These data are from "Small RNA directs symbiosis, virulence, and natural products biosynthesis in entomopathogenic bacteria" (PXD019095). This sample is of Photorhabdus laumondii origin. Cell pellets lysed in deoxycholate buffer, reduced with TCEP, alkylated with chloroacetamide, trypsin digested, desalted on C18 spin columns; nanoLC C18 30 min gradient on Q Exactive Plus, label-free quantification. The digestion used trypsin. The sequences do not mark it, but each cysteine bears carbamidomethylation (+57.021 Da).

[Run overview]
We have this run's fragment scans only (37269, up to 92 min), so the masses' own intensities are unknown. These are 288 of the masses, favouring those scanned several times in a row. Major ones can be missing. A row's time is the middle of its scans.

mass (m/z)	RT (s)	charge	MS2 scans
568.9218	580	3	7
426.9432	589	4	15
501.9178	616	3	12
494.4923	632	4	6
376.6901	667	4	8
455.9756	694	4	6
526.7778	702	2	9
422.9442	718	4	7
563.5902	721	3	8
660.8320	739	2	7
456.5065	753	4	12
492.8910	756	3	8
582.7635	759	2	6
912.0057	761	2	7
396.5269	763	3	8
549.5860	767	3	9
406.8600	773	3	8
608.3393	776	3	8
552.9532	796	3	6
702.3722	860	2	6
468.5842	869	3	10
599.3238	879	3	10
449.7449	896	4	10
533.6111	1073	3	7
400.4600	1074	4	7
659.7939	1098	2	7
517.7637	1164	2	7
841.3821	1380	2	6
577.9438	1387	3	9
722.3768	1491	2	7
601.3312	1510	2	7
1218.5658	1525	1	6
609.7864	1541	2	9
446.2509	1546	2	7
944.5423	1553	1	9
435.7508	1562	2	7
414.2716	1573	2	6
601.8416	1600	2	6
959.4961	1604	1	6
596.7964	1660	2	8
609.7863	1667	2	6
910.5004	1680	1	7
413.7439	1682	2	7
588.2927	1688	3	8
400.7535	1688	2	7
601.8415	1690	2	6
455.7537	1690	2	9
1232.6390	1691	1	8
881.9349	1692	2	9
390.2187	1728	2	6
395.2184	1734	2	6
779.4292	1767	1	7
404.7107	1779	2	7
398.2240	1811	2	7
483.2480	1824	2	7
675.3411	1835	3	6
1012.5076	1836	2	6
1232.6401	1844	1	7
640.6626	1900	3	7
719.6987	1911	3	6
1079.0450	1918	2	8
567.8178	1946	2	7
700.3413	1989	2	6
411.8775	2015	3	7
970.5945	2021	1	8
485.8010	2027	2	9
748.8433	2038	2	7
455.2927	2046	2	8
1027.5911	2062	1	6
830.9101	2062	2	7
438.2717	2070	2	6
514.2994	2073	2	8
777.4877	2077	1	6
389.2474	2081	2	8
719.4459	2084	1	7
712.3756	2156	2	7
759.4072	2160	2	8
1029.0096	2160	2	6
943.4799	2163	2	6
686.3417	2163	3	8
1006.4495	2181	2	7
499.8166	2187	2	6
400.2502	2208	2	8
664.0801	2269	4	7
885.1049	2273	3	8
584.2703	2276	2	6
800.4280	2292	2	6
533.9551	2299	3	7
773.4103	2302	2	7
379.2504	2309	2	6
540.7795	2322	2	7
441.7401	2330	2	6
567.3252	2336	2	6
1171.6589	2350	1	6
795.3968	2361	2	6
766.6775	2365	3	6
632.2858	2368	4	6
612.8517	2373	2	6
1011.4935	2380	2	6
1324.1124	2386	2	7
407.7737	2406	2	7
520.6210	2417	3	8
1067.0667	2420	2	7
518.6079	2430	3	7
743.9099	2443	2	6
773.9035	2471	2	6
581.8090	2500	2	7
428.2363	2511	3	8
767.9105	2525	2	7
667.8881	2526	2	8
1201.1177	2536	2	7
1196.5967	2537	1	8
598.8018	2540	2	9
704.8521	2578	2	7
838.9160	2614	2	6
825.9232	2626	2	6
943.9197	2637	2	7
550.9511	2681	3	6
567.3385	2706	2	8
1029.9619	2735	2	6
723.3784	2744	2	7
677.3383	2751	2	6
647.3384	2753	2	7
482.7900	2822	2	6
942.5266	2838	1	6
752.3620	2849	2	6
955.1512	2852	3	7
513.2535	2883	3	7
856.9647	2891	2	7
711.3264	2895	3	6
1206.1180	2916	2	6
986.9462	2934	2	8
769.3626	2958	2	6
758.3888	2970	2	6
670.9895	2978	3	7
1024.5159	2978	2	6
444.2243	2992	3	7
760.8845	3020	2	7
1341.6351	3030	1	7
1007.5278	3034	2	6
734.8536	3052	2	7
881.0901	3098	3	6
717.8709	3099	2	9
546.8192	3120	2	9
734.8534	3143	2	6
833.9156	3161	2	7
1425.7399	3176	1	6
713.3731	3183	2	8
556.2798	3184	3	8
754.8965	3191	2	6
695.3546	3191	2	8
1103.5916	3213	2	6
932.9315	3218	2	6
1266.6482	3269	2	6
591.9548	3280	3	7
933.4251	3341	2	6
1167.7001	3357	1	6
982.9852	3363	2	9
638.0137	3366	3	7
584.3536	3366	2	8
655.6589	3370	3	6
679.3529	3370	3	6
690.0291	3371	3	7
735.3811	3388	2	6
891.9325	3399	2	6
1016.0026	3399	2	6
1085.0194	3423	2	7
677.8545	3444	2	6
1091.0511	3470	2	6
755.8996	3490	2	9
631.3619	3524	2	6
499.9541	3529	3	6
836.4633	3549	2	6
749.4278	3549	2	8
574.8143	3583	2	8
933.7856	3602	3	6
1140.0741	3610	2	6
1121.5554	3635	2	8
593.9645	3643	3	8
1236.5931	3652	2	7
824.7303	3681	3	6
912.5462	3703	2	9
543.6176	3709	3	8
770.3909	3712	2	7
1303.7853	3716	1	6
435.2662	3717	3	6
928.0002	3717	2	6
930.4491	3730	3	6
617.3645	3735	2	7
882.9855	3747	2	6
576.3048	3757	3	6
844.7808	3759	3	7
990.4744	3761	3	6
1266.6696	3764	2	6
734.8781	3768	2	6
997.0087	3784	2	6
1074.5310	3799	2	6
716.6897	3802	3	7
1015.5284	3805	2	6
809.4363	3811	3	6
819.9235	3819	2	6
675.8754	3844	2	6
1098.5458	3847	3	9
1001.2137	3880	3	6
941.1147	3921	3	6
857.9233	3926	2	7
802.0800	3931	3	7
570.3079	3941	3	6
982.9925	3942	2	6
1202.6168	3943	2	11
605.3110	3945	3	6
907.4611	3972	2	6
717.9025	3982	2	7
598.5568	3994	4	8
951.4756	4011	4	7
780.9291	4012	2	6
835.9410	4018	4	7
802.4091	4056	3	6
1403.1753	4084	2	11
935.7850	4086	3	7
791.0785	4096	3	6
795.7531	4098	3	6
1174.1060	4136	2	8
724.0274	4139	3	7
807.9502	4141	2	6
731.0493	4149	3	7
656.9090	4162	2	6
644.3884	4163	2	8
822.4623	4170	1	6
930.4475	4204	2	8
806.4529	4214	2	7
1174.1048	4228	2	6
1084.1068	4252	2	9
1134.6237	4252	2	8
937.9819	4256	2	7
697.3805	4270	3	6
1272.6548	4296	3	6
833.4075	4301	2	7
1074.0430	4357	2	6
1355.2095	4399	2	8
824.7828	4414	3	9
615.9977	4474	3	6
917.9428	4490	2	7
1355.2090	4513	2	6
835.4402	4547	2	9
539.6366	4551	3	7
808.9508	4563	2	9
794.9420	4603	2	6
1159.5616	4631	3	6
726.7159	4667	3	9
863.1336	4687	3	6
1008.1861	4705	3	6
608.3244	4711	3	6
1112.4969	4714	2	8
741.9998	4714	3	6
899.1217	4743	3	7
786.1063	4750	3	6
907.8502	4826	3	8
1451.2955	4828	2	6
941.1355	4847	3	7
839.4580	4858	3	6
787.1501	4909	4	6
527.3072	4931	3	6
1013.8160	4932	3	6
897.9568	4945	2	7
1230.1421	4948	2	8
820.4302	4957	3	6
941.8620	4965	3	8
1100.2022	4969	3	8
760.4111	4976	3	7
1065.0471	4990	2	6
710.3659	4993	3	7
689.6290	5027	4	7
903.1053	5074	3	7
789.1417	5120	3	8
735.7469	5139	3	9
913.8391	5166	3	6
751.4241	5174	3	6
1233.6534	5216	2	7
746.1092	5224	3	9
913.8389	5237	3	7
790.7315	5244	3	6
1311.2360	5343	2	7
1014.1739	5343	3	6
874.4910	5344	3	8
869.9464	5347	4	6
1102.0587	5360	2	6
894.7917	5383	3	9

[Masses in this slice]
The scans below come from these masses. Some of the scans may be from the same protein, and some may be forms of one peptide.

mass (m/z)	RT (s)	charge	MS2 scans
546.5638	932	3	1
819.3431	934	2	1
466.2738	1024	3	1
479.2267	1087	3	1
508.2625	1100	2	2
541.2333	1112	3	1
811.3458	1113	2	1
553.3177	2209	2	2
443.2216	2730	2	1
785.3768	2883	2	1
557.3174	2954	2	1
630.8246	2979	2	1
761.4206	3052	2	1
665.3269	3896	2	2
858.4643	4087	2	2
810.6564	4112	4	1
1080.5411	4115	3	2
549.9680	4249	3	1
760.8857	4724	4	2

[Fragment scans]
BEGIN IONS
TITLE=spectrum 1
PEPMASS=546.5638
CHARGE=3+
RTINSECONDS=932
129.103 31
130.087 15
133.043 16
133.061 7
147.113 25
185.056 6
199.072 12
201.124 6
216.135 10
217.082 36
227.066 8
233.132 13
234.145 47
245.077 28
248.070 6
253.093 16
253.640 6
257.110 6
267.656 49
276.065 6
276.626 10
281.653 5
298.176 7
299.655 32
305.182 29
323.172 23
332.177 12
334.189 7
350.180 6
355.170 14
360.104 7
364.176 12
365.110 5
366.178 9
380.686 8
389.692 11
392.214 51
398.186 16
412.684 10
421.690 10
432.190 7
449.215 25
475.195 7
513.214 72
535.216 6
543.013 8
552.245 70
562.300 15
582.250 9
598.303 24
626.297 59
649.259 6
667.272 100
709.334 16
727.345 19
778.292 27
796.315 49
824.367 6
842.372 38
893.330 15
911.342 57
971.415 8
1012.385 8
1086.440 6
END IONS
Top candidate: M(+15.99)LHDITDEDCSASK 0.99
Explained peaks: 667.272 -> y6, 513.214 -> b4, 552.245 -> y5, 626.297 -> b5, 911.342 -> y8, 392.214 -> y4, 796.315 -> y7, 234.145 -> y2, 842.372 -> b7, 217.082 -> internal TD, 129.103 -> y1-H2O, 305.182 -> y3, 245.077 -> internal DE, 449.215 -> b4-CH4SO, 147.113 -> y1, 598.303 -> a5, 727.345 -> b6, 253.093 -> internal HD, 133.043 -> immonium C(cam), 709.334 -> b6-H2O, 398.186 -> b3, 562.300 -> b5-CH4SO, 893.330 -> y8-H2O, 130.087 -> y1-NH3, 355.170 -> b6-H2O++, 233.132 -> a2, 199.072 -> internal TD-H2O, 364.176 -> b6++, 276.626 -> y5++, 412.684 -> b7-H2O++, 216.135 -> y2-H2O, 421.690 -> b7++, 366.178 -> internal LHD, 227.066 -> internal DE-H2O, 971.415 -> b8, 1012.385 -> y9, 334.189 -> b3-CH4SO, 360.104 -> internal DED, 1086.440 -> b9, 257.110 -> b4++, 276.065 -> internal DC, 649.259 -> y6-H2O, 824.367 -> b7-H2O, 535.216 -> y5-NH3, 248.070 -> internal CS

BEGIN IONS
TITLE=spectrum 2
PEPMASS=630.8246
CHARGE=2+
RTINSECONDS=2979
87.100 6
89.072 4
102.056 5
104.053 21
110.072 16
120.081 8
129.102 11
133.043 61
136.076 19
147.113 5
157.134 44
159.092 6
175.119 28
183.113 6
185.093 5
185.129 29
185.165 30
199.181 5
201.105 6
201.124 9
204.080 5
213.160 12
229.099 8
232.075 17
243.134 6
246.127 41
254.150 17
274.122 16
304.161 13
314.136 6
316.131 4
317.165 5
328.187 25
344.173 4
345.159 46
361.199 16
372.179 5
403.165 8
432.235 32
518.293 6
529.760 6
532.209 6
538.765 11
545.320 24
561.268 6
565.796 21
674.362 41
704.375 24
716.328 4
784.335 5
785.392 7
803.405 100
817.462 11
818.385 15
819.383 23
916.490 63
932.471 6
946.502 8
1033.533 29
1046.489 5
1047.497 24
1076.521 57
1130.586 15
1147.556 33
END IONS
Top candidate: IACLEEIAWR 0.99
Explained peaks: 803.405 -> y6, 916.490 -> y7, 133.043 -> immonium C(cam), 1076.521 -> y8, 345.159 -> b3, 157.134 -> a2, 246.127 -> internal CL-CO, 674.362 -> y5, 1147.556 -> y9, 432.235 -> y3, 185.129 -> b2, 175.119 -> y1, 545.320 -> y4, 232.075 -> internal AC, 274.122 -> internal CL, 361.199 -> y2, 538.765 -> y8++, 403.165 -> internal CLE, 785.392 -> y6-H2O, 529.760 -> y8-H2O++, 159.092 -> immonium W, 532.209 -> internal CLEE, 243.134 -> internal LE, 204.080 -> internal AC-CO, 317.165 -> a3, 372.179 -> internal LEE, 102.056 -> immonium E, 344.173 -> y2-NH3, 716.328 -> b6

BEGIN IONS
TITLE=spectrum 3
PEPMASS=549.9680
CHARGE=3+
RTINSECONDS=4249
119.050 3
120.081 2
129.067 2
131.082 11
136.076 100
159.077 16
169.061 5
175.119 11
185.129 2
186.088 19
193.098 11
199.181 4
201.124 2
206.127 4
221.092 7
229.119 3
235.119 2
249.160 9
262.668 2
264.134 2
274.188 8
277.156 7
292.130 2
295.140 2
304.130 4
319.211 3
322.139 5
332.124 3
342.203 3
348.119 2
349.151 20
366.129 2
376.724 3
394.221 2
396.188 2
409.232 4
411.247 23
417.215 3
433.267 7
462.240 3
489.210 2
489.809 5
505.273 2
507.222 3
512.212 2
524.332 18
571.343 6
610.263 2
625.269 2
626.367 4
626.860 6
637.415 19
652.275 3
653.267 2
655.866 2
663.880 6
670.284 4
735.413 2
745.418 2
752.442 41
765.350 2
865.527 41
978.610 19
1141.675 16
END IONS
Top candidate: TGYGQYLLDLLHVR 0.99
Explained peaks: 136.076 -> immonium Y, 865.527 -> y7, 752.442 -> y6, 411.247 -> y3, 349.151 -> internal YGQ, 637.415 -> y5, 186.088 -> internal GQ, 978.610 -> y8, 524.332 -> y4, 159.077 -> b2, 1141.675 -> y9, 175.119 -> y1, 131.082 -> a2, 193.098 -> internal GY-CO, 249.160 -> internal YL-CO, 274.188 -> y2, 221.092 -> internal GY, 277.156 -> internal YL, 433.267 -> y7++, 626.860 -> y10-NH3++, 571.343 -> y9++, 663.880 -> y11++, 489.809 -> y8++, 322.139 -> b3, 304.130 -> b3-H2O, 206.127 -> y3++, 626.367 -> y10-H2O++, 670.284 -> b6, 376.724 -> y6++, 462.240 -> internal GQYL, 342.203 -> internal LLD, 652.275 -> b6-H2O, 319.211 -> y5++, 507.222 -> b5, 229.119 -> internal LD, 765.350 -> b7-H2O, 264.134 -> internal QY-CO, 745.418 -> y12++, 735.413 -> y6-NH3, 394.221 -> y3-NH3, 512.212 -> internal YGQY, 505.273 -> internal YLLD, 489.210 -> b5-H2O, 262.668 -> y4++, 292.130 -> internal QY, 201.124 -> internal LD-CO

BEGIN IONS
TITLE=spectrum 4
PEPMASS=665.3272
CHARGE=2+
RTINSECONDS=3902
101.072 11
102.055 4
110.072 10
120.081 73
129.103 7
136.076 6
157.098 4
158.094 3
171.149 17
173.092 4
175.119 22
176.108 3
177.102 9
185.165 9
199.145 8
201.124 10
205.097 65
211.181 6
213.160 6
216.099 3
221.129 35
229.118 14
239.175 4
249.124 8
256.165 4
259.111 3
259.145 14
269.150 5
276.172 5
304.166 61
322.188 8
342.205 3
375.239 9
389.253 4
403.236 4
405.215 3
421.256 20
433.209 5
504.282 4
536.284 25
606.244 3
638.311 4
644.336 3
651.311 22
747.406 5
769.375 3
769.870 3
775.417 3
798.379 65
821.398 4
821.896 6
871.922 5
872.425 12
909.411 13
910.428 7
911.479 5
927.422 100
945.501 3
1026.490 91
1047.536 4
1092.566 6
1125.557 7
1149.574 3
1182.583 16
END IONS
Top candidate: FGVVEFDDVFR 0.99
Explained peaks: 927.422 -> y7, 1026.490 -> y8, 120.081 -> immonium F, 798.379 -> y6, 205.097 -> b2, 304.166 -> b3, 536.284 -> y4, 651.311 -> y5, 175.119 -> y1, 421.256 -> y3, 171.149 -> internal VV-CO, 1182.583 -> y10, 229.118 -> internal VE, 201.124 -> internal VE-CO, 177.102 -> a2, 375.239 -> a4, 199.145 -> internal VV, 322.188 -> y2, 129.103 -> internal GV-CO, 1125.557 -> y9, 276.172 -> a3, 403.236 -> b4, 157.098 -> internal GV, 256.165 -> internal GVV, 102.055 -> immonium E, 158.094 -> y1-NH3

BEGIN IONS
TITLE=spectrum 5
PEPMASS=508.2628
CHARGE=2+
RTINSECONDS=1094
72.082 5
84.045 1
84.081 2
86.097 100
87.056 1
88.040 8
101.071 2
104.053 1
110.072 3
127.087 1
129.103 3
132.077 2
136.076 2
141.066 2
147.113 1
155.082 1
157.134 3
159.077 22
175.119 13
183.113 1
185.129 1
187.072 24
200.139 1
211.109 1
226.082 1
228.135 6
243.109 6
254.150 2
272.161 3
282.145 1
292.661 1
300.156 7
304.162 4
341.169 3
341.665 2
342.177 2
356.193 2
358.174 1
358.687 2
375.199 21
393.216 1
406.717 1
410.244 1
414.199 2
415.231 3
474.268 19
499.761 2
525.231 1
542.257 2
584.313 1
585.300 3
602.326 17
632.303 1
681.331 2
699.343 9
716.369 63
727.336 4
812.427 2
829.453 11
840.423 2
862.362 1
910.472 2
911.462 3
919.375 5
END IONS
Top candidate: DAINQVAER 0.99
Explained peaks: 86.097 -> immonium L/I, 716.369 -> y6, 187.072 -> b2, 159.077 -> a2, 375.199 -> y3, 474.268 -> y4, 602.326 -> y5, 175.119 -> y1, 829.453 -> y7, 699.343 -> y6-NH3, 88.040 -> a1, 300.156 -> b3, 228.135 -> internal IN, 243.109 -> internal NQ, 72.082 -> immonium V, 304.162 -> y2, 157.134 -> internal AI-CO, 272.161 -> a3, 585.300 -> y5-NH3, 415.231 -> y7++, 356.193 -> internal INQ, 414.199 -> b4, 812.427 -> y7-NH3, 101.071 -> immonium Q, 342.177 -> internal NQV, 542.257 -> b5, 358.687 -> y6++, 282.145 -> b3-H2O, 87.056 -> immonium N, 525.231 -> b5-NH3, 185.129 -> internal AI, 292.661 -> y5-H2O++, 358.174 -> y3-NH3, 584.313 -> y5-H2O, 406.717 -> y7-NH3++, 200.139 -> internal IN-CO, 84.045 -> immonium E-H2O

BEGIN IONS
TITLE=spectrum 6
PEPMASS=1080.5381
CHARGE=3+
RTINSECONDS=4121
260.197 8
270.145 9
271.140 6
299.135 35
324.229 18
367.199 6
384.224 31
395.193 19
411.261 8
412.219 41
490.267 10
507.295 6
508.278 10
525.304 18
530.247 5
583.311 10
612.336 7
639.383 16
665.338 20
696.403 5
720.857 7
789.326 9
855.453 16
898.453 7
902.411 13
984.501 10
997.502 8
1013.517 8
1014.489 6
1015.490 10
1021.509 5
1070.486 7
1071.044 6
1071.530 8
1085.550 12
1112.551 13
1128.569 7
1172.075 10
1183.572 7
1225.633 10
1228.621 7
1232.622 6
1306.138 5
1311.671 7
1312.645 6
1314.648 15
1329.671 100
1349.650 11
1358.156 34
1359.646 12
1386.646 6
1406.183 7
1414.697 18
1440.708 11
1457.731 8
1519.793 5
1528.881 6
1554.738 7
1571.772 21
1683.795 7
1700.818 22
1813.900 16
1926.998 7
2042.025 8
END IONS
Top candidate: SNPLLSGDISDVDLLENQPFTETDHEILK 0.99
Explained peaks: 1329.671 -> y11, 412.219 -> b4, 299.135 -> b3, 1358.156 -> y24++, 384.224 -> a4, 1700.818 -> y14, 1571.772 -> y13, 665.338 -> y11++, 395.193 -> b4-NH3, 324.229 -> internal PLL, 525.304 -> b5, 1414.697 -> y25++, 639.383 -> y5, 855.453 -> y7, 1813.900 -> y15, 1314.648 -> y23++, 1085.550 -> y9, 1349.650 -> y24-NH3++, 1440.708 -> y12-NH3, 1172.075 -> y20++, 508.278 -> b5-NH3, 984.501 -> b10, 583.311 -> internal PLLSGD, 2042.025 -> y17, 1013.517 -> y27+++, 1071.530 -> y18++ iso1, 411.261 -> internal PLLS, 1457.731 -> y12, 260.197 -> y2, 898.453 -> y15-H2O++, 1926.998 -> y16, 1554.738 -> y13-NH3, 612.336 -> b6, 1683.795 -> y14-NH3, 1228.621 -> y21++, 1311.671 -> y11-H2O, 1406.183 -> y25-NH3++, 720.857 -> y12-NH3++, 271.140 -> a3, 1232.622 -> y10, 1071.044 -> y18++, 1312.645 -> y11-NH3, 507.295 -> b5-H2O, 1021.509 -> y17++, 1306.138 -> y23-NH3++

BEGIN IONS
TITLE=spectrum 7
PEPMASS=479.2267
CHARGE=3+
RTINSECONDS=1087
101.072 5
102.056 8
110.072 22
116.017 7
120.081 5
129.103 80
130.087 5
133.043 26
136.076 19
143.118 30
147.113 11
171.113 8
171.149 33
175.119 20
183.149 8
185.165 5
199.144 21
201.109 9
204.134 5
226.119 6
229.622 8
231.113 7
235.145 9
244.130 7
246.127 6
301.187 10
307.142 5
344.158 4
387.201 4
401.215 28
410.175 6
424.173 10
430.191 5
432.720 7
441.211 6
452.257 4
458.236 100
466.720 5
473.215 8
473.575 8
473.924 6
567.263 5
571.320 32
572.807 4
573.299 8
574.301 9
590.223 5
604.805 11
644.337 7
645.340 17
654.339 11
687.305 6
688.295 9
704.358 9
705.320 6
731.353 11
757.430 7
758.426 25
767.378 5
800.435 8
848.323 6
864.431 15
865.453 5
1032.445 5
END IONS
Top candidate: QFKN(+0.98)GECLGPER 0.40
Explained peaks: 458.236 -> y4, 571.320 -> y5, 401.215 -> y3, 133.043 -> immonium C(cam), 175.119 -> y1, 731.353 -> y6, 424.173 -> b7-H2O++, 688.295 -> b6-NH3, 201.109 -> y3++, 229.622 -> y4++, 102.056 -> immonium E, 441.211 -> y4-NH3, 705.320 -> b6, 848.323 -> b7-NH3, 687.305 -> b6-H2O, 120.081 -> immonium F, 430.191 -> internal KN(+0.98)GE, 101.072 -> a1, 1032.445 -> y9, 387.201 -> b3-NH3, 344.158 -> b6-H2O++

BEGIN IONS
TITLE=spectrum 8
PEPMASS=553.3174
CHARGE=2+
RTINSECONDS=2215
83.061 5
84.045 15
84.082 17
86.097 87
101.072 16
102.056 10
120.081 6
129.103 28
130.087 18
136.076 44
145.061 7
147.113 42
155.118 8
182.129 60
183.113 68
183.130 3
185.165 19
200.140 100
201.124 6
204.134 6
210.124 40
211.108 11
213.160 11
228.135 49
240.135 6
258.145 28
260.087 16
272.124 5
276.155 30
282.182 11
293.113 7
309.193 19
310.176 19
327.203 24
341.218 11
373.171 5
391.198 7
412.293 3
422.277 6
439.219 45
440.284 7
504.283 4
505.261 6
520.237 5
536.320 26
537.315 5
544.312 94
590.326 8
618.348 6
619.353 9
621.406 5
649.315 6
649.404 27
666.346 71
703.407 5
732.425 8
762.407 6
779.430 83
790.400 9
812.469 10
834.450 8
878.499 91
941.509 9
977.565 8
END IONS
Top candidate: QVVLNLYEK 0.99
Explained peaks: 200.140 -> a2, 544.312 -> parent-H2O++, 878.499 -> y7, 86.097 -> immonium L/I, 779.430 -> y6, 666.346 -> y5, 228.135 -> b2, 439.219 -> y3, 136.076 -> immonium Y, 147.113 -> y1, 210.124 -> b2-H2O, 276.155 -> y2, 129.103 -> y1-H2O, 258.145 -> y2-H2O, 649.404 -> b6-H2O, 536.320 -> b5-H2O, 327.203 -> b3, 185.165 -> internal VL-CO, 310.176 -> b3-NH3, 309.193 -> b3-H2O, 130.087 -> y1-NH3, 84.082 -> immonium K-NH3, 101.072 -> a1, 84.045 -> immonium E-H2O, 211.108 -> b2-NH3, 213.160 -> internal VL, 341.218 -> internal LNL, 812.469 -> b7-H2O, 102.056 -> immonium E, 941.509 -> b8-H2O, 977.565 -> y8, 391.198 -> internal NLY, 293.113 -> internal YE, 440.284 -> b4, 649.315 -> y5-NH3, 422.277 -> b4-H2O, 762.407 -> y6-NH3, 537.315 -> b5-H2O iso1, 520.237 -> internal NLYE, 504.283 -> internal LNLY, 412.293 -> a4
Apparently also in the isolation window: SGDILISVDGK (2+, m/z 552.30): 145.061 -> b2, 204.134 -> y2, 260.087 -> b3, 373.171 -> b4, 505.261 -> y5, 618.348 -> y6

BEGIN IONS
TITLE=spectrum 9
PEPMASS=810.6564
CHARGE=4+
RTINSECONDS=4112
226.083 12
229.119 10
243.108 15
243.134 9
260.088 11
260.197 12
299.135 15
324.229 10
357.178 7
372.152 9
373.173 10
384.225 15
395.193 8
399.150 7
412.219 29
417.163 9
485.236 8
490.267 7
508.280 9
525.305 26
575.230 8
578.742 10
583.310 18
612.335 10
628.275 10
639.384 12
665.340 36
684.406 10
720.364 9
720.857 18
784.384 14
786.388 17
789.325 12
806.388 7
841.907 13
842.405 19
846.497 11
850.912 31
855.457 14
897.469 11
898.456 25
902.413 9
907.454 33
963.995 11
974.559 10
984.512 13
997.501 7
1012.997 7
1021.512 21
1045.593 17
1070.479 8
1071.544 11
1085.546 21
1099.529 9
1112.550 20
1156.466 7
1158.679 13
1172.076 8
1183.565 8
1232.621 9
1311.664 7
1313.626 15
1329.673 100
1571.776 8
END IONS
The same neutral mass as scan 6, in a different charge state and at about the same time. Recurring here: that scan's y7, y9, y10, y11, y11++, y13, y17++ and y20++.
Top candidate: SNPLLSGDISDVDLLENQPFTETDHEILK 0.99
Explained peaks: 1329.673 -> y11, 665.340 -> y11++, 907.454 -> y15++, 850.912 -> y14++, 412.219 -> b4, 525.305 -> b5, 898.456 -> y15-H2O++, 1021.512 -> y17++, 1085.546 -> y9, 842.405 -> y14-NH3++, 720.857 -> y12-NH3++, 583.310 -> internal PLLSGD, 786.388 -> y13++, 384.225 -> a4, 243.108 -> internal NQ, 299.135 -> b3, 1313.626 -> b13, 855.457 -> y7, 784.384 -> b8, 841.907 -> y14-H2O++, 639.384 -> y5, 260.197 -> y2, 897.469 -> b9, 260.088 -> internal SGD, 1071.544 -> a11, 963.995 -> y16++, 229.119 -> internal DI, 324.229 -> internal PLL, 373.173 -> internal LSGD, 612.335 -> b6, 243.134 -> internal LE, 1232.621 -> y10, 417.163 -> internal SDVD, 720.364 -> y12-H2O++, 372.152 -> internal ENQ, 508.280 -> b5-NH3, 1099.529 -> b11, 395.193 -> b4-NH3, 1571.776 -> y13, 485.236 -> internal LENQ, 1172.076 -> y20++, 357.178 -> internal LEN, 1012.997 -> y17-NH3++, 1311.664 -> y11-H2O

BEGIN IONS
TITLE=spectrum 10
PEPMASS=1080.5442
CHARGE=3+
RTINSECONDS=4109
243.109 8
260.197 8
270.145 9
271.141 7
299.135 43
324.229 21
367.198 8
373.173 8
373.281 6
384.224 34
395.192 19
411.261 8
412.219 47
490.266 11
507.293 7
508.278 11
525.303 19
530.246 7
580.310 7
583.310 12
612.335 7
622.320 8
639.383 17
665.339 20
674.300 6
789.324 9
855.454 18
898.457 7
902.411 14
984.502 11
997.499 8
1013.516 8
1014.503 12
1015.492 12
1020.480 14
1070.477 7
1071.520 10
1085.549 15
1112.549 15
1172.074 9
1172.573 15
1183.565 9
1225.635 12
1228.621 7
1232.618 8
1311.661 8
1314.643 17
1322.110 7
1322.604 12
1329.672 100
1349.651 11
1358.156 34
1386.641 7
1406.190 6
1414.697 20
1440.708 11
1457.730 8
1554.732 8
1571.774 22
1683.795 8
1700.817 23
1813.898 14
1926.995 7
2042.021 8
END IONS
The same neutral mass as scan 9, in a different charge state and at about the same time. The peaks in common include scan 9's y5, y7, y9, y10, y11, y11++, y13 and y20++.
Top candidate: SNPLLSGDISDVDLLENQPFTETDHEILK 0.90
Explained peaks: 1329.672 -> y11, 412.219 -> b4, 299.135 -> b3, 384.224 -> a4, 1358.156 -> y24++, 1700.817 -> y14, 1571.774 -> y13, 324.229 -> internal PLL, 665.339 -> y11++, 1414.697 -> y25++, 525.303 -> b5, 395.192 -> b4-NH3, 855.454 -> y7, 1314.643 -> y23++, 639.383 -> y5, 1172.573 -> y20++ iso1, 1085.549 -> y9, 1813.898 -> y15, 583.310 -> internal PLLSGD, 508.278 -> b5-NH3, 1440.708 -> y12-NH3, 1349.651 -> y24-NH3++, 984.502 -> b10, 1172.074 -> y20++, 411.261 -> internal PLLS, 1311.661 -> y11-H2O, 2042.021 -> y17, 260.197 -> y2, 373.173 -> internal LSGD, 1013.516 -> y27+++, 243.109 -> internal NQ, 1232.618 -> y10, 1457.730 -> y12, 1683.795 -> y14-NH3, 507.293 -> b5-H2O, 271.141 -> a3, 612.335 -> b6, 1926.995 -> y16, 1228.621 -> y21++, 1406.190 -> y25-NH3++, 373.281 -> y3

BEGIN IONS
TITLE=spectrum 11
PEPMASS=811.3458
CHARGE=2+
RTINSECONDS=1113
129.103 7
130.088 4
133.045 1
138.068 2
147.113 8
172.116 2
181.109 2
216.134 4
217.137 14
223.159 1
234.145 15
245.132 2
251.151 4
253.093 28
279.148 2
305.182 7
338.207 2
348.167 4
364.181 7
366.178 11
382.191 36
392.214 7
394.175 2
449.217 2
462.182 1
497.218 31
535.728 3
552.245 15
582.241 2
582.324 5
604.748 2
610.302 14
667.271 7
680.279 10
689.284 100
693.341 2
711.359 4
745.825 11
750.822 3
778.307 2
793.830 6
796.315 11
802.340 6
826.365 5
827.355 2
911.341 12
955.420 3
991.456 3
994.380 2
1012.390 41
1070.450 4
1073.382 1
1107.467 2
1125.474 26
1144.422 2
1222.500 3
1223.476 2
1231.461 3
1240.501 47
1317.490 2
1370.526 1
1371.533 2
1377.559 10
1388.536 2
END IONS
Relative to scan 1, the neutral mass is about 15.99 Da lighter. Recurring here: that scan's y2, y3, y4, y5, y6, y7, y8 and y9. Shifted by that mass: scan 1's b3 to 382.191, b4 to 497.218, b5 to 610.302, b8 to 955.420, b9 to 1070.450.
Top candidate: MLHDITDEDCSASK 0.99
Explained peaks: 689.284 -> y12++, 1240.501 -> y11, 1012.390 -> y9, 382.191 -> b3, 497.218 -> b4, 253.093 -> internal HD, 1125.474 -> y10, 552.245 -> y5, 234.145 -> y2, 217.137 -> a2, 610.302 -> b5, 911.341 -> y8, 796.315 -> y7, 366.178 -> internal LHD, 745.825 -> y13++, 1377.559 -> y12, 680.279 -> y12-H2O++, 147.113 -> y1, 667.271 -> y6, 364.181 -> b3-H2O, 392.214 -> y4, 305.182 -> y3, 129.103 -> y1-H2O, 802.340 -> parent-H2O++, 251.151 -> internal LH, 1070.450 -> b9, 130.088 -> y1-NH3, 216.134 -> y2-H2O, 535.728 -> b9++, 955.420 -> b8, 1222.500 -> y11-H2O, 1223.476 -> y11-NH3, 245.132 -> b2, 994.380 -> y9-H2O, 693.341 -> b6-H2O, 1107.467 -> y10-H2O, 1388.536 -> b12, 778.307 -> y7-H2O, 1371.533 -> b12-H2O iso1, 133.045 -> immonium C(cam), 1370.526 -> b12-H2O, 223.159 -> internal LH-CO

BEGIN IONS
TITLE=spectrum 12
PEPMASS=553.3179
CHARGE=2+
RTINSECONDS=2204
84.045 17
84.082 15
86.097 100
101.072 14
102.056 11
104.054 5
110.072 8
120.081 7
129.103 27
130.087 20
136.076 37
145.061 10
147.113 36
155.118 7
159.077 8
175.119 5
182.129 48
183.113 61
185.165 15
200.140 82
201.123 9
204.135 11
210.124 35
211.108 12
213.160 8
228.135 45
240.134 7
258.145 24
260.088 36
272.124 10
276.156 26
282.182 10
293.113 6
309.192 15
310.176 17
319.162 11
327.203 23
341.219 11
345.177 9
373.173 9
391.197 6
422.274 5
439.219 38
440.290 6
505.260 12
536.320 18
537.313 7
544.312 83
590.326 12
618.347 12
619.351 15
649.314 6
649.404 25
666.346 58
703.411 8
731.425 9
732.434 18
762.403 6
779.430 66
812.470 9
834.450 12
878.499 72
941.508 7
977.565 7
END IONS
The same precursor as scan 8 and at about the same time. Shared peaks include that scan's b4, y1, y2, y3, y5, y6, y7 and y8.
Top candidate: QVVLNLYEK 0.99
Explained peaks: 86.097 -> immonium L/I, 544.312 -> parent-H2O++, 200.140 -> a2, 878.499 -> y7, 779.430 -> y6, 666.346 -> y5, 228.135 -> b2, 439.219 -> y3, 136.076 -> immonium Y, 147.113 -> y1, 210.124 -> b2-H2O, 129.103 -> y1-H2O, 276.156 -> y2, 649.404 -> b6-H2O, 258.145 -> y2-H2O, 327.203 -> b3, 130.087 -> y1-NH3, 536.320 -> b5-H2O, 84.045 -> immonium E-H2O, 310.176 -> b3-NH3, 185.165 -> internal VL-CO, 84.082 -> immonium K-NH3, 309.192 -> b3-H2O, 101.072 -> a1, 211.108 -> b2-NH3, 341.219 -> internal LNL, 102.056 -> immonium E, 812.470 -> b7-H2O, 213.160 -> internal VL, 941.508 -> b8-H2O, 977.565 -> y8, 440.290 -> b4, 293.113 -> internal YE, 391.197 -> internal NLY, 762.403 -> y6-NH3, 649.314 -> y5-NH3, 422.274 -> b4-H2O
Apparently also in the isolation window: SGDILISVDGK (2+, m/z 552.30): 145.061 -> b2, 204.135 -> y2, 260.088 -> b3, 319.162 -> y3, 373.173 -> b4, 505.260 -> y5, 618.347 -> y6, 731.425 -> y7

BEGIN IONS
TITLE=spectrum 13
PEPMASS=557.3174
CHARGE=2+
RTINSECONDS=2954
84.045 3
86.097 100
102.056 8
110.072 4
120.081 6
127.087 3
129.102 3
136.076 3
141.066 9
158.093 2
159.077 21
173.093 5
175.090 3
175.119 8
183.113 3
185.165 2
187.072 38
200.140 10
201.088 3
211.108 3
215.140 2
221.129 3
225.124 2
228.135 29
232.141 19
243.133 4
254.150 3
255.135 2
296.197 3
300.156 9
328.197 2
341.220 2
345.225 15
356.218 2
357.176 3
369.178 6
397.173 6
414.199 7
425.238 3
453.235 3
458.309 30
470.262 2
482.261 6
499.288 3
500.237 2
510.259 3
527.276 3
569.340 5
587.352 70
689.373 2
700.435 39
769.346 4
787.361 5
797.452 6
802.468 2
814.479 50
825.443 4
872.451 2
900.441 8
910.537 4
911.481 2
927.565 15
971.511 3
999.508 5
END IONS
Top candidate: GELNIELLGR 0.99
Explained peaks: 86.097 -> immonium L/I, 587.352 -> y5, 814.479 -> y7, 700.435 -> y6, 187.072 -> b2, 458.309 -> y4, 228.135 -> internal LN, 159.077 -> a2, 232.141 -> y2, 927.565 -> y8, 345.225 -> y3, 200.140 -> internal LN-CO, 300.156 -> b3, 175.119 -> y1, 102.056 -> immonium E, 414.199 -> b4, 797.452 -> y7-NH3, 397.173 -> b4-NH3, 569.340 -> y5-H2O, 910.537 -> y8-NH3, 243.133 -> internal EL, 510.259 -> b5-NH3, 84.045 -> immonium E-H2O, 357.176 -> internal ELN, 215.140 -> internal EL-CO, 225.124 -> internal EL-H2O, 328.197 -> y3-NH3, 341.220 -> internal LNI, 470.262 -> internal ELNI, 158.093 -> y1-NH3, 356.218 -> internal IEL

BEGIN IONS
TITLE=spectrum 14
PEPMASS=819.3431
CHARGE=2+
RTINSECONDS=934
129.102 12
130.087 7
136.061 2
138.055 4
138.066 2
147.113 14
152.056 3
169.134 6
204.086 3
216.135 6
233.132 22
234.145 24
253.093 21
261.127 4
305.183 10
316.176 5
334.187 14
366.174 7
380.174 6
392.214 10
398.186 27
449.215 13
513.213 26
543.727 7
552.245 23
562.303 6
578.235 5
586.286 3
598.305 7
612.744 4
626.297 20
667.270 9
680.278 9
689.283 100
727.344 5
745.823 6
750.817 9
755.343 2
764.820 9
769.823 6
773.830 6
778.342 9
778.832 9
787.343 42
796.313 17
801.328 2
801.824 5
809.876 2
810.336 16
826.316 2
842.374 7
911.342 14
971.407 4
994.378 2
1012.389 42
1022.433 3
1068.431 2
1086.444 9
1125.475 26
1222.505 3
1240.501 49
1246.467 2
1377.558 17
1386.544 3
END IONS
The same neutral mass as scan 1, in a different charge state and at about the same time. Recurring here: scan 1's y2, y3, y4, y5, y6, y7, y8 and y9.
Top candidate: M(+15.99)LHDITDEDCSASK 0.99
Explained peaks: 689.283 -> y12++, 1240.501 -> y11, 787.343 -> parent-CH4SO++, 1012.389 -> y9, 398.186 -> b3, 1125.475 -> y10, 513.213 -> b4, 234.145 -> y2, 552.245 -> y5, 233.132 -> a2, 253.093 -> internal HD, 626.297 -> b5, 1377.558 -> y12, 796.313 -> y7, 810.336 -> parent-H2O++, 147.113 -> y1, 911.342 -> y8, 334.187 -> b3-CH4SO, 449.215 -> b4-CH4SO, 129.102 -> y1-H2O, 305.183 -> y3, 392.214 -> y4, 1086.444 -> b9, 667.270 -> y6, 680.278 -> y12-H2O++, 366.174 -> internal LHD, 598.305 -> a5, 842.374 -> b7, 543.727 -> b9++, 130.087 -> y1-NH3, 380.174 -> b3-H2O, 562.303 -> b5-CH4SO, 745.823 -> y13++, 216.135 -> y2-H2O, 727.344 -> b6, 261.127 -> b2, 971.407 -> b8, 1022.433 -> b9-CH4SO, 994.378 -> y9-H2O, 1068.431 -> b9-H2O, 1246.467 -> b10

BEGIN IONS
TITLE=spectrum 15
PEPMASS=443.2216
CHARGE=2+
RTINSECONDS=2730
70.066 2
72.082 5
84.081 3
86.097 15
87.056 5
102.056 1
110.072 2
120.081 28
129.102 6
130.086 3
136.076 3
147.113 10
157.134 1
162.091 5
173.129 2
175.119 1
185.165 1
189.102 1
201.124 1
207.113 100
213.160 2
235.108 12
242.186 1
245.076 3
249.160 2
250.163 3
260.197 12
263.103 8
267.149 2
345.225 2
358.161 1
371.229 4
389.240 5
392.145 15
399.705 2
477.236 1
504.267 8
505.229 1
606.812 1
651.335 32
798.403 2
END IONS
Top candidate: SFFDELK 0.99
Explained peaks: 207.113 -> a2, 651.335 -> y5, 120.081 -> immonium F, 86.097 -> immonium L/I, 392.145 -> internal FDE, 260.197 -> y2, 235.108 -> b2, 147.113 -> y1, 504.267 -> y4, 263.103 -> internal FD, 129.102 -> y1-H2O, 389.240 -> y3, 371.229 -> y3-H2O, 130.086 -> y1-NH3, 84.081 -> immonium K-NH3, 245.076 -> internal DE, 399.705 -> y6++, 798.403 -> y6, 242.186 -> y2-H2O, 505.229 -> internal FDEL, 358.161 -> internal DEL, 102.056 -> immonium E

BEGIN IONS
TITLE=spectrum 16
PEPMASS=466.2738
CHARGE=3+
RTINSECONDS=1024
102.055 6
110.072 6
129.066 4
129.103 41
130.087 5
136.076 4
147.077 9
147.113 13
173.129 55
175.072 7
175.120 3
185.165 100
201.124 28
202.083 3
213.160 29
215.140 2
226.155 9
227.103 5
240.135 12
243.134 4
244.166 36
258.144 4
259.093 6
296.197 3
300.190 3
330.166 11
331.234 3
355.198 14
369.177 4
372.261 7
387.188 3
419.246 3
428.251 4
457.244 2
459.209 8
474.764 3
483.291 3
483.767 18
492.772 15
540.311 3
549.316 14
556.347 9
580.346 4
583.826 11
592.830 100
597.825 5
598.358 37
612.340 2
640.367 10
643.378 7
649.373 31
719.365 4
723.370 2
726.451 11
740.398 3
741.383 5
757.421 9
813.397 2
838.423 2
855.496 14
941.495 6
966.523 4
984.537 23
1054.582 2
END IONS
Top candidate: VLSIEEKPEKPK 0.99
Explained peaks: 592.830 -> y10++, 185.165 -> a2, 173.129 -> internal LS-CO, 129.103 -> y1-H2O, 598.358 -> y5, 244.166 -> y2, 649.373 -> y11++, 213.160 -> b2, 201.124 -> internal LS, 984.537 -> y8, 483.767 -> y8-H2O++, 492.772 -> y8++, 355.198 -> internal EKP, 549.316 -> y9++, 855.496 -> y7, 147.113 -> y1, 240.135 -> internal EK-H2O, 726.451 -> y6, 330.166 -> internal SIE, 583.826 -> y10-H2O++, 640.367 -> y11-H2O++, 226.155 -> y2-H2O, 459.209 -> internal SIEE, 372.261 -> y3, 259.093 -> internal EE, 102.055 -> immonium E, 130.087 -> y1-NH3, 227.103 -> internal PE, 580.346 -> y5-H2O, 258.144 -> internal EK, 966.523 -> y8-H2O, 428.251 -> y7++, 369.177 -> internal EEK-H2O, 243.134 -> internal IE, 300.190 -> b3, 483.291 -> y4-H2O, 540.311 -> y9-H2O++, 419.246 -> y7-H2O++, 387.188 -> internal EEK, 215.140 -> internal IE-CO

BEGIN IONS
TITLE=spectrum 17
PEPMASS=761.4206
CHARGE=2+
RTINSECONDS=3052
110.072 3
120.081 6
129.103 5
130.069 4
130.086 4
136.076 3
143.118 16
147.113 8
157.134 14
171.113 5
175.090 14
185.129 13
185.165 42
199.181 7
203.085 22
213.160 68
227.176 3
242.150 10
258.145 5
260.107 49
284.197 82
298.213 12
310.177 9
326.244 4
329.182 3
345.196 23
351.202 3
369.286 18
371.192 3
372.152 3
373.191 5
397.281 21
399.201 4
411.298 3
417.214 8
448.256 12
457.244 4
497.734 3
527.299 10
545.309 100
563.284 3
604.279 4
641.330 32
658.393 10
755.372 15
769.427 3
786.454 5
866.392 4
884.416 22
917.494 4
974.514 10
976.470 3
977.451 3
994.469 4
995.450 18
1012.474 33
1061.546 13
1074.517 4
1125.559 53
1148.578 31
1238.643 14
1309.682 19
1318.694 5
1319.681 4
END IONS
Top candidate: VLAIIQENPSFYK 0.99
Explained peaks: 284.197 -> b3, 213.160 -> b2, 1125.559 -> y9, 185.165 -> a2, 1012.474 -> y8, 641.330 -> y5, 884.416 -> y7, 397.281 -> b4, 1309.682 -> y11, 995.450 -> y8-NH3, 369.286 -> a4, 755.372 -> y6, 157.134 -> internal LA-CO, 1238.643 -> y10, 185.129 -> internal LA, 298.213 -> internal LAI, 242.150 -> internal IQ, 310.177 -> y2, 147.113 -> y1, 199.181 -> internal II-CO, 120.081 -> immonium F, 129.103 -> y1-H2O, 994.469 -> y8-H2O, 457.244 -> y3, 130.086 -> y1-NH3, 227.176 -> internal II, 136.076 -> immonium Y, 563.284 -> y9++, 411.298 -> internal LAII, 372.152 -> internal QEN, 497.734 -> y8-H2O++, 371.192 -> internal IQE
Apparently also in the isolation window: MAGISSGMQLPPGFK (2+, m/z 760.88): 203.085 -> b2, 260.107 -> b3, 351.202 -> y3, 373.191 -> b4, 448.256 -> y4, 545.309 -> y5, 604.279 -> b7, 658.393 -> y6, 786.454 -> y7, 917.494 -> y8, 974.514 -> y9, 976.470 -> b10, 1061.546 -> y10, 1148.578 -> y11, 1318.694 -> y13

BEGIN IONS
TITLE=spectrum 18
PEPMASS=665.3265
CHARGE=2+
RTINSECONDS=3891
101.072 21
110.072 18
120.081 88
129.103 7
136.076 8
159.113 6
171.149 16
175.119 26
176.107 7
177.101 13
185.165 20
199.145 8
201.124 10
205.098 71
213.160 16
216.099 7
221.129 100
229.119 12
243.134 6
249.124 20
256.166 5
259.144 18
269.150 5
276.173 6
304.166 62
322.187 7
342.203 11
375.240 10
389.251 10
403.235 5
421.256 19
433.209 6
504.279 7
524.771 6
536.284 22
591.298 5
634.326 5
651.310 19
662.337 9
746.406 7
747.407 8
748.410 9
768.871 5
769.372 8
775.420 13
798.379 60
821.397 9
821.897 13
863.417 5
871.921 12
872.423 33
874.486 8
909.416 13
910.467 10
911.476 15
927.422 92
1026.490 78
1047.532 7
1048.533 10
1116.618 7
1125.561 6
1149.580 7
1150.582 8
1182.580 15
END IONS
The same precursor as scan 4 and at about the same time. Shared peaks include scan 4's y3, y4, y5, y6, y7, y8, y9 and y10.
Top candidate: FGVVEFDDVFR 0.99
Explained peaks: 927.422 -> y7, 120.081 -> immonium F, 1026.490 -> y8, 205.098 -> b2, 304.166 -> b3, 798.379 -> y6, 175.119 -> y1, 536.284 -> y4, 421.256 -> y3, 651.310 -> y5, 171.149 -> internal VV-CO, 1182.580 -> y10, 177.101 -> a2, 229.119 -> internal VE, 375.240 -> a4, 201.124 -> internal VE-CO, 199.145 -> internal VV, 322.187 -> y2, 1125.561 -> y9, 276.173 -> a3, 403.235 -> b4, 256.166 -> internal GVV

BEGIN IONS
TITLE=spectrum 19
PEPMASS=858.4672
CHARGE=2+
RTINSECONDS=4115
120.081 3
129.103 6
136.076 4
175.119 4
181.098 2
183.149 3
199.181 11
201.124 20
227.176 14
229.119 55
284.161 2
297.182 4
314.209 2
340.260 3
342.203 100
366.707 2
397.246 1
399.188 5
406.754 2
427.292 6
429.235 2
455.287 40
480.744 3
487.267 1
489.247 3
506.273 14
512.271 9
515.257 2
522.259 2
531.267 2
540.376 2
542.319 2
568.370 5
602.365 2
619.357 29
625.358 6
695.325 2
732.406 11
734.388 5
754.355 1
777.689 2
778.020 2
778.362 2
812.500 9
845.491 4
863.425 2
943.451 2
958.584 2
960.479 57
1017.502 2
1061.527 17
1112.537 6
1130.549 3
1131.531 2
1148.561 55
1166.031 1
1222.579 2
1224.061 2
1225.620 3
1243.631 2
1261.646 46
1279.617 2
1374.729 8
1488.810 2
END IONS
Top candidate: DILIISTPEDLPSFR 0.99
Explained peaks: 342.203 -> b3, 960.479 -> y8, 1148.561 -> y10, 229.119 -> b2, 1261.646 -> y11, 455.287 -> b4, 619.357 -> y5, 201.124 -> a2, 1061.527 -> y9, 506.273 -> y4, 227.176 -> internal IL, 199.181 -> internal IL-CO, 1374.729 -> y12, 427.292 -> a4, 568.370 -> b5, 734.388 -> y6, 175.119 -> y1, 480.744 -> y8++, 340.260 -> internal ILI, 120.081 -> immonium F, 489.247 -> y4-NH3, 1130.549 -> y10-H2O, 314.209 -> a3, 1243.631 -> y11-H2O, 1131.531 -> y10-NH3, 522.259 -> y9-H2O++, 943.451 -> y8-NH3, 531.267 -> y9++, 863.425 -> y7, 540.376 -> a5

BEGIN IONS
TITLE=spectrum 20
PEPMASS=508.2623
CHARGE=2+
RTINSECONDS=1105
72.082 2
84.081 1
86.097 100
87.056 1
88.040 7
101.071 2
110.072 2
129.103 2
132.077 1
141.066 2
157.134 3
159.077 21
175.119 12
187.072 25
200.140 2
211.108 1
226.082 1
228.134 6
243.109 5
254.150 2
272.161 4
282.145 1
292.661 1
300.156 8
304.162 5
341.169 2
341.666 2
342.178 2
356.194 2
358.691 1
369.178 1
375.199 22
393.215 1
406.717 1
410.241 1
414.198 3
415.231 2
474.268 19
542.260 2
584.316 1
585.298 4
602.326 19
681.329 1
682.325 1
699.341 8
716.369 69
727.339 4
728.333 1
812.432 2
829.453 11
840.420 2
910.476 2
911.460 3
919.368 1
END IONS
Same precursor as scan 5 and at about the same time. Shared peaks include scan 5's y2, y3, y4, y5, y6, y6++, y7 and y7++.
Top candidate: DAINQVAER 0.99
Explained peaks: 86.097 -> immonium L/I, 716.369 -> y6, 187.072 -> b2, 375.199 -> y3, 159.077 -> a2, 474.268 -> y4, 602.326 -> y5, 175.119 -> y1, 829.453 -> y7, 300.156 -> b3, 699.341 -> y6-NH3, 88.040 -> a1, 228.134 -> internal IN, 243.109 -> internal NQ, 304.162 -> y2, 272.161 -> a3, 585.298 -> y5-NH3, 414.198 -> b4, 812.432 -> y7-NH3, 415.231 -> y7++, 356.194 -> internal INQ, 542.260 -> b5, 72.082 -> immonium V, 342.178 -> internal NQV, 101.071 -> immonium Q, 200.140 -> internal IN-CO, 584.316 -> y5-H2O, 282.145 -> b3-H2O, 292.661 -> y5-H2O++, 406.717 -> y7-NH3++, 87.056 -> immonium N, 358.691 -> y6++

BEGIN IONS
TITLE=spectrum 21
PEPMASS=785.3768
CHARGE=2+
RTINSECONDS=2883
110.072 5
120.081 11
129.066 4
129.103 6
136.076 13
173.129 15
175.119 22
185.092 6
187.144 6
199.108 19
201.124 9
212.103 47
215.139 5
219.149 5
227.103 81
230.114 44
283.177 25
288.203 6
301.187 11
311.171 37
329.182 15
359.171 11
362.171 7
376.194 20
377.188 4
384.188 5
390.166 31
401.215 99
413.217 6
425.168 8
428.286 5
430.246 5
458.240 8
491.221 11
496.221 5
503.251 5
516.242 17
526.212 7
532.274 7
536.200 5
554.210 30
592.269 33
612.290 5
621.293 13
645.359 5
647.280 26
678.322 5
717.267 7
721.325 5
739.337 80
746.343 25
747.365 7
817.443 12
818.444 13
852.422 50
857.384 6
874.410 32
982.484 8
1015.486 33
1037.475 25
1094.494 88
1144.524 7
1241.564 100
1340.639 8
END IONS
Top candidate: GATVFGYQVMDPER 0.99
Explained peaks: 1241.564 -> y10, 401.215 -> y3, 1094.494 -> y9, 227.103 -> internal PE, 212.103 -> b3-H2O, 230.114 -> b3, 311.171 -> b4-H2O, 874.410 -> y7, 647.280 -> y5, 1037.475 -> y8, 175.119 -> y1, 199.108 -> internal PE-CO, 516.242 -> y4, 173.129 -> internal TV-CO, 329.182 -> b4, 136.076 -> immonium Y, 120.081 -> immonium F, 301.187 -> a4, 359.171 -> internal QVM, 201.124 -> internal TV, 458.240 -> b5-H2O, 1340.639 -> y11, 857.384 -> y7-NH3, 496.221 -> internal FGYQ, 678.322 -> b7-H2O, 384.188 -> y3-NH3, 129.066 -> b2

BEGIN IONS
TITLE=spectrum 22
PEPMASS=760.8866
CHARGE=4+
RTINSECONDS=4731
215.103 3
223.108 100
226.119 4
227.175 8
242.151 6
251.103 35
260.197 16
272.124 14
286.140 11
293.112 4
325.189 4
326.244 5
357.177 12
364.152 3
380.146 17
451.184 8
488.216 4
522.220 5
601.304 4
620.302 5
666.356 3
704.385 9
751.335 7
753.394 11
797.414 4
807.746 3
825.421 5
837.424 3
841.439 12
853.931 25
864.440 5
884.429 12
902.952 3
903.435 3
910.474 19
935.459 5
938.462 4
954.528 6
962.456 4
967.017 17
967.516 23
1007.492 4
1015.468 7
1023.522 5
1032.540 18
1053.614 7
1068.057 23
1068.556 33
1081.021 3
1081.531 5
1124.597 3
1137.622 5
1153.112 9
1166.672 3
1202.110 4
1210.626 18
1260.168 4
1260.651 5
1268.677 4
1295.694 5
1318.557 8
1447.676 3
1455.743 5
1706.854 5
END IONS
Top candidate: SYEAAVDGLAMLIGGHCEIVLHSLEDLK 0.99
Explained peaks: 223.108 -> a2, 251.103 -> b2, 1068.556 -> y19++ iso1, 853.931 -> y15++, 1068.057 -> y19++, 967.516 -> y17++ iso1, 910.474 -> y16++, 1032.540 -> y18++, 1210.626 -> y22++, 967.017 -> y17++, 380.146 -> b3, 260.197 -> y2, 272.124 -> internal EAA, 841.439 -> y7, 357.177 -> internal AAVD, 286.140 -> internal AVD, 704.385 -> y6, 1153.112 -> y21++, 451.184 -> b4, 227.175 -> internal LI, 954.528 -> y8, 242.151 -> internal AAV, 825.421 -> y14++, 1706.854 -> y15, 522.220 -> b5, 1455.743 -> y12, 1260.651 -> y23++ iso1, 326.244 -> internal IVL, 1023.522 -> y18-H2O++, 293.112 -> internal YE, 1202.110 -> y22-NH3++, 1260.168 -> y23++, 1124.597 -> y20++, 364.152 -> internal YEA, 215.103 -> internal VD, 1166.672 -> y10

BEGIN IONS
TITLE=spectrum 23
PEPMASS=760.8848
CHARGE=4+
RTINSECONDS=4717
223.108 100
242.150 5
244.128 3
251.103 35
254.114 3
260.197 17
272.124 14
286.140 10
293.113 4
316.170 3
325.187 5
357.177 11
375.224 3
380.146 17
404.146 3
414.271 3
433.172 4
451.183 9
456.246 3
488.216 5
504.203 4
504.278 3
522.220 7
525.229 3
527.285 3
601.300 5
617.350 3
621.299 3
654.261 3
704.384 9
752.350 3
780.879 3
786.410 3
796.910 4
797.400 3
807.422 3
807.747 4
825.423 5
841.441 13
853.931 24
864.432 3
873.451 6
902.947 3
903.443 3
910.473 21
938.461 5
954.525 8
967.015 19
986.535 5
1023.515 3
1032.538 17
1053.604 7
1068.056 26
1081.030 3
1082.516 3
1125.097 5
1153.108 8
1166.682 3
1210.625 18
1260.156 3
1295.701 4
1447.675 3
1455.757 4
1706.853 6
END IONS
The same precursor as scan 22 and at about the same time. The peaks in common include scan 22's y15++, y16++, y17++, y18++, y19++, y21++, y22++ and y23++.
Top candidate: SYEAAVDGLAMLIGGHCEIVLHSLEDLK 0.99
Explained peaks: 223.108 -> a2, 251.103 -> b2, 1068.056 -> y19++, 853.931 -> y15++, 910.473 -> y16++, 967.015 -> y17++, 1210.625 -> y22++, 1032.538 -> y18++, 260.197 -> y2, 380.146 -> b3, 272.124 -> internal EAA, 841.441 -> y7, 357.177 -> internal AAVD, 286.140 -> internal AVD, 451.183 -> b4, 704.384 -> y6, 1153.108 -> y21++, 954.525 -> y8, 1053.604 -> y9, 522.220 -> b5, 1706.853 -> y15, 242.150 -> internal AAV, 825.423 -> y14++, 433.172 -> b4-H2O, 293.113 -> internal YE, 1455.757 -> y12, 796.910 -> y13++, 807.747 -> y22+++ iso1, 375.224 -> y3, 617.350 -> y5, 797.400 -> y13++ iso1, 254.114 -> internal EAA-H2O, 316.170 -> internal LAM, 1166.682 -> y10, 807.422 -> y22+++, 1260.156 -> y23++

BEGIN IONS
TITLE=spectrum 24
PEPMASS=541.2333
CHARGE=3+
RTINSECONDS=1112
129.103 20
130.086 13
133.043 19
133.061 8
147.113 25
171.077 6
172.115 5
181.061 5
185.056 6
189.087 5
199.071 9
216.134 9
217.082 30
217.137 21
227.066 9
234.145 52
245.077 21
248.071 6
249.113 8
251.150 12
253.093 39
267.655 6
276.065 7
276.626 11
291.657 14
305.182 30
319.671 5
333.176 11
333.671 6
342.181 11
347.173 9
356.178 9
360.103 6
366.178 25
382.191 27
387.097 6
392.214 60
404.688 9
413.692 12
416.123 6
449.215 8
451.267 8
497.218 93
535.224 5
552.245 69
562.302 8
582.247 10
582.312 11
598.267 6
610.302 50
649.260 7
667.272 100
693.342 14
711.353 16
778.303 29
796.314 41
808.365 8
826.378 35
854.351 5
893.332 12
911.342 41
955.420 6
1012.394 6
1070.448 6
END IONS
The same neutral mass as scan 11, in a different charge state and at about the same time. The peaks in common include scan 11's y2, y3, y4, y5, y6, y7, y8 and y9.
Top candidate: MLHDITDEDCSASK 0.99
Explained peaks: 667.272 -> y6, 497.218 -> b4, 552.245 -> y5, 392.214 -> y4, 234.145 -> y2, 610.302 -> b5, 796.314 -> y7, 911.342 -> y8, 253.093 -> internal HD, 826.378 -> b7, 217.082 -> internal TD, 305.182 -> y3, 778.303 -> y7-H2O, 382.191 -> b3, 147.113 -> y1, 366.178 -> internal LHD, 217.137 -> a2, 245.077 -> internal DE, 129.103 -> y1-H2O, 133.043 -> immonium C(cam), 711.353 -> b6, 693.342 -> b6-H2O, 130.086 -> y1-NH3, 251.150 -> internal LH, 413.692 -> b7++, 893.332 -> y8-H2O, 276.626 -> y5++, 582.312 -> a5, 347.173 -> b6-H2O++, 199.071 -> internal TD-H2O, 216.134 -> y2-H2O, 356.178 -> b6++, 404.688 -> b7-H2O++, 227.066 -> internal DE-H2O, 249.113 -> b4++, 808.365 -> b7-H2O, 276.065 -> internal DC, 649.260 -> y6-H2O, 955.420 -> b8, 248.071 -> internal CS, 1012.394 -> y9, 360.103 -> internal DED, 1070.448 -> b9, 535.224 -> parent-H2O+++, 189.087 -> internal TD-CO

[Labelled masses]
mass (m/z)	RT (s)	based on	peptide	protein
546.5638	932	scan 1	M(+15.99)LHDITDEDCSASK	Transcriptional regulator (A0A6L9JSX6)
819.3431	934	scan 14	M(+15.99)LHDITDEDCSASK	Transcriptional regulator (A0A6L9JSX6)
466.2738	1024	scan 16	VLSIEEKPEKPK	rfbA
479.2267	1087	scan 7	QFKN(+0.98)GECLGPER (only a guess)	Transcriptional regulator (A0A6L9JSX6), if the peptide is right
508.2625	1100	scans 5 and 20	DAINQVAER	Transcriptional regulator (A0A6L9JSX6)
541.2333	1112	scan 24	MLHDITDEDCSASK	Transcriptional regulator (A0A6L9JSX6)
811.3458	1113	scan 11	MLHDITDEDCSASK	Transcriptional regulator (A0A6L9JSX6)
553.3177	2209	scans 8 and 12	QVVLNLYEK	Transcriptional regulator (A0A6L9JSX6)
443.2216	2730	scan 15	SFFDELK	Helix-turn-helix domain-containing protein (A0A6L9JFQ6)
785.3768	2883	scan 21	GATVFGYQVMDPER	rfbA
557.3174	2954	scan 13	GELNIELLGR	rfbA
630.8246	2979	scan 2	IACLEEIAWR	rfbA
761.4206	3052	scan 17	VLAIIQENPSFYK	Helix-turn-helix domain-containing protein (A0A6L9JFQ6)
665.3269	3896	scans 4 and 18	FGVVEFDDVFR	rfbA
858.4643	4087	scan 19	DILIISTPEDLPSFR	rfbA
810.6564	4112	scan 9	SNPLLSGDISDVDLLENQPFTETDHEILK	Transcriptional regulator (A0A6L9JSX6)
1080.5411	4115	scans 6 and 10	SNPLLSGDISDVDLLENQPFTETDHEILK	Transcriptional regulator (A0A6L9JSX6)
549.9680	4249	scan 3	TGYGQYLLDLLHVR	rfbA
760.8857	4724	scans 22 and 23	SYEAAVDGLAMLIGGHCEIVLHSLEDLK	Transcriptional regulator (A0A6L9JSX6)

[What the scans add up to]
- Scans 1, 5, 6, 8, 9, 10, 11, 12, 14, 20, 22, 23 and 24: 5 peptides of Transcriptional regulator (GPY51_12370, A0A6L9JSX6). These scans cover residues 2-58, 85-98, 192-200 and 207-215 of its 240 residues. Scan 7 may belong here too.
- Scans 2, 3, 4, 13, 16, 18, 19 and 21: 7 peptides of Glucose-1-phosphate thymidylyltransferase (rfbA, A0A6L9JIF9). These scans cover residues 48-62, 129-165, 208-217, 248-257 and 276-289 of its 293 residues.
- Scans 15 and 17: 2 peptides of Helix-turn-helix domain-containing protein (GPY51_02910, A0A6L9JFQ6). These scans cover residues 2-8 and 77-89 of its 94 residues.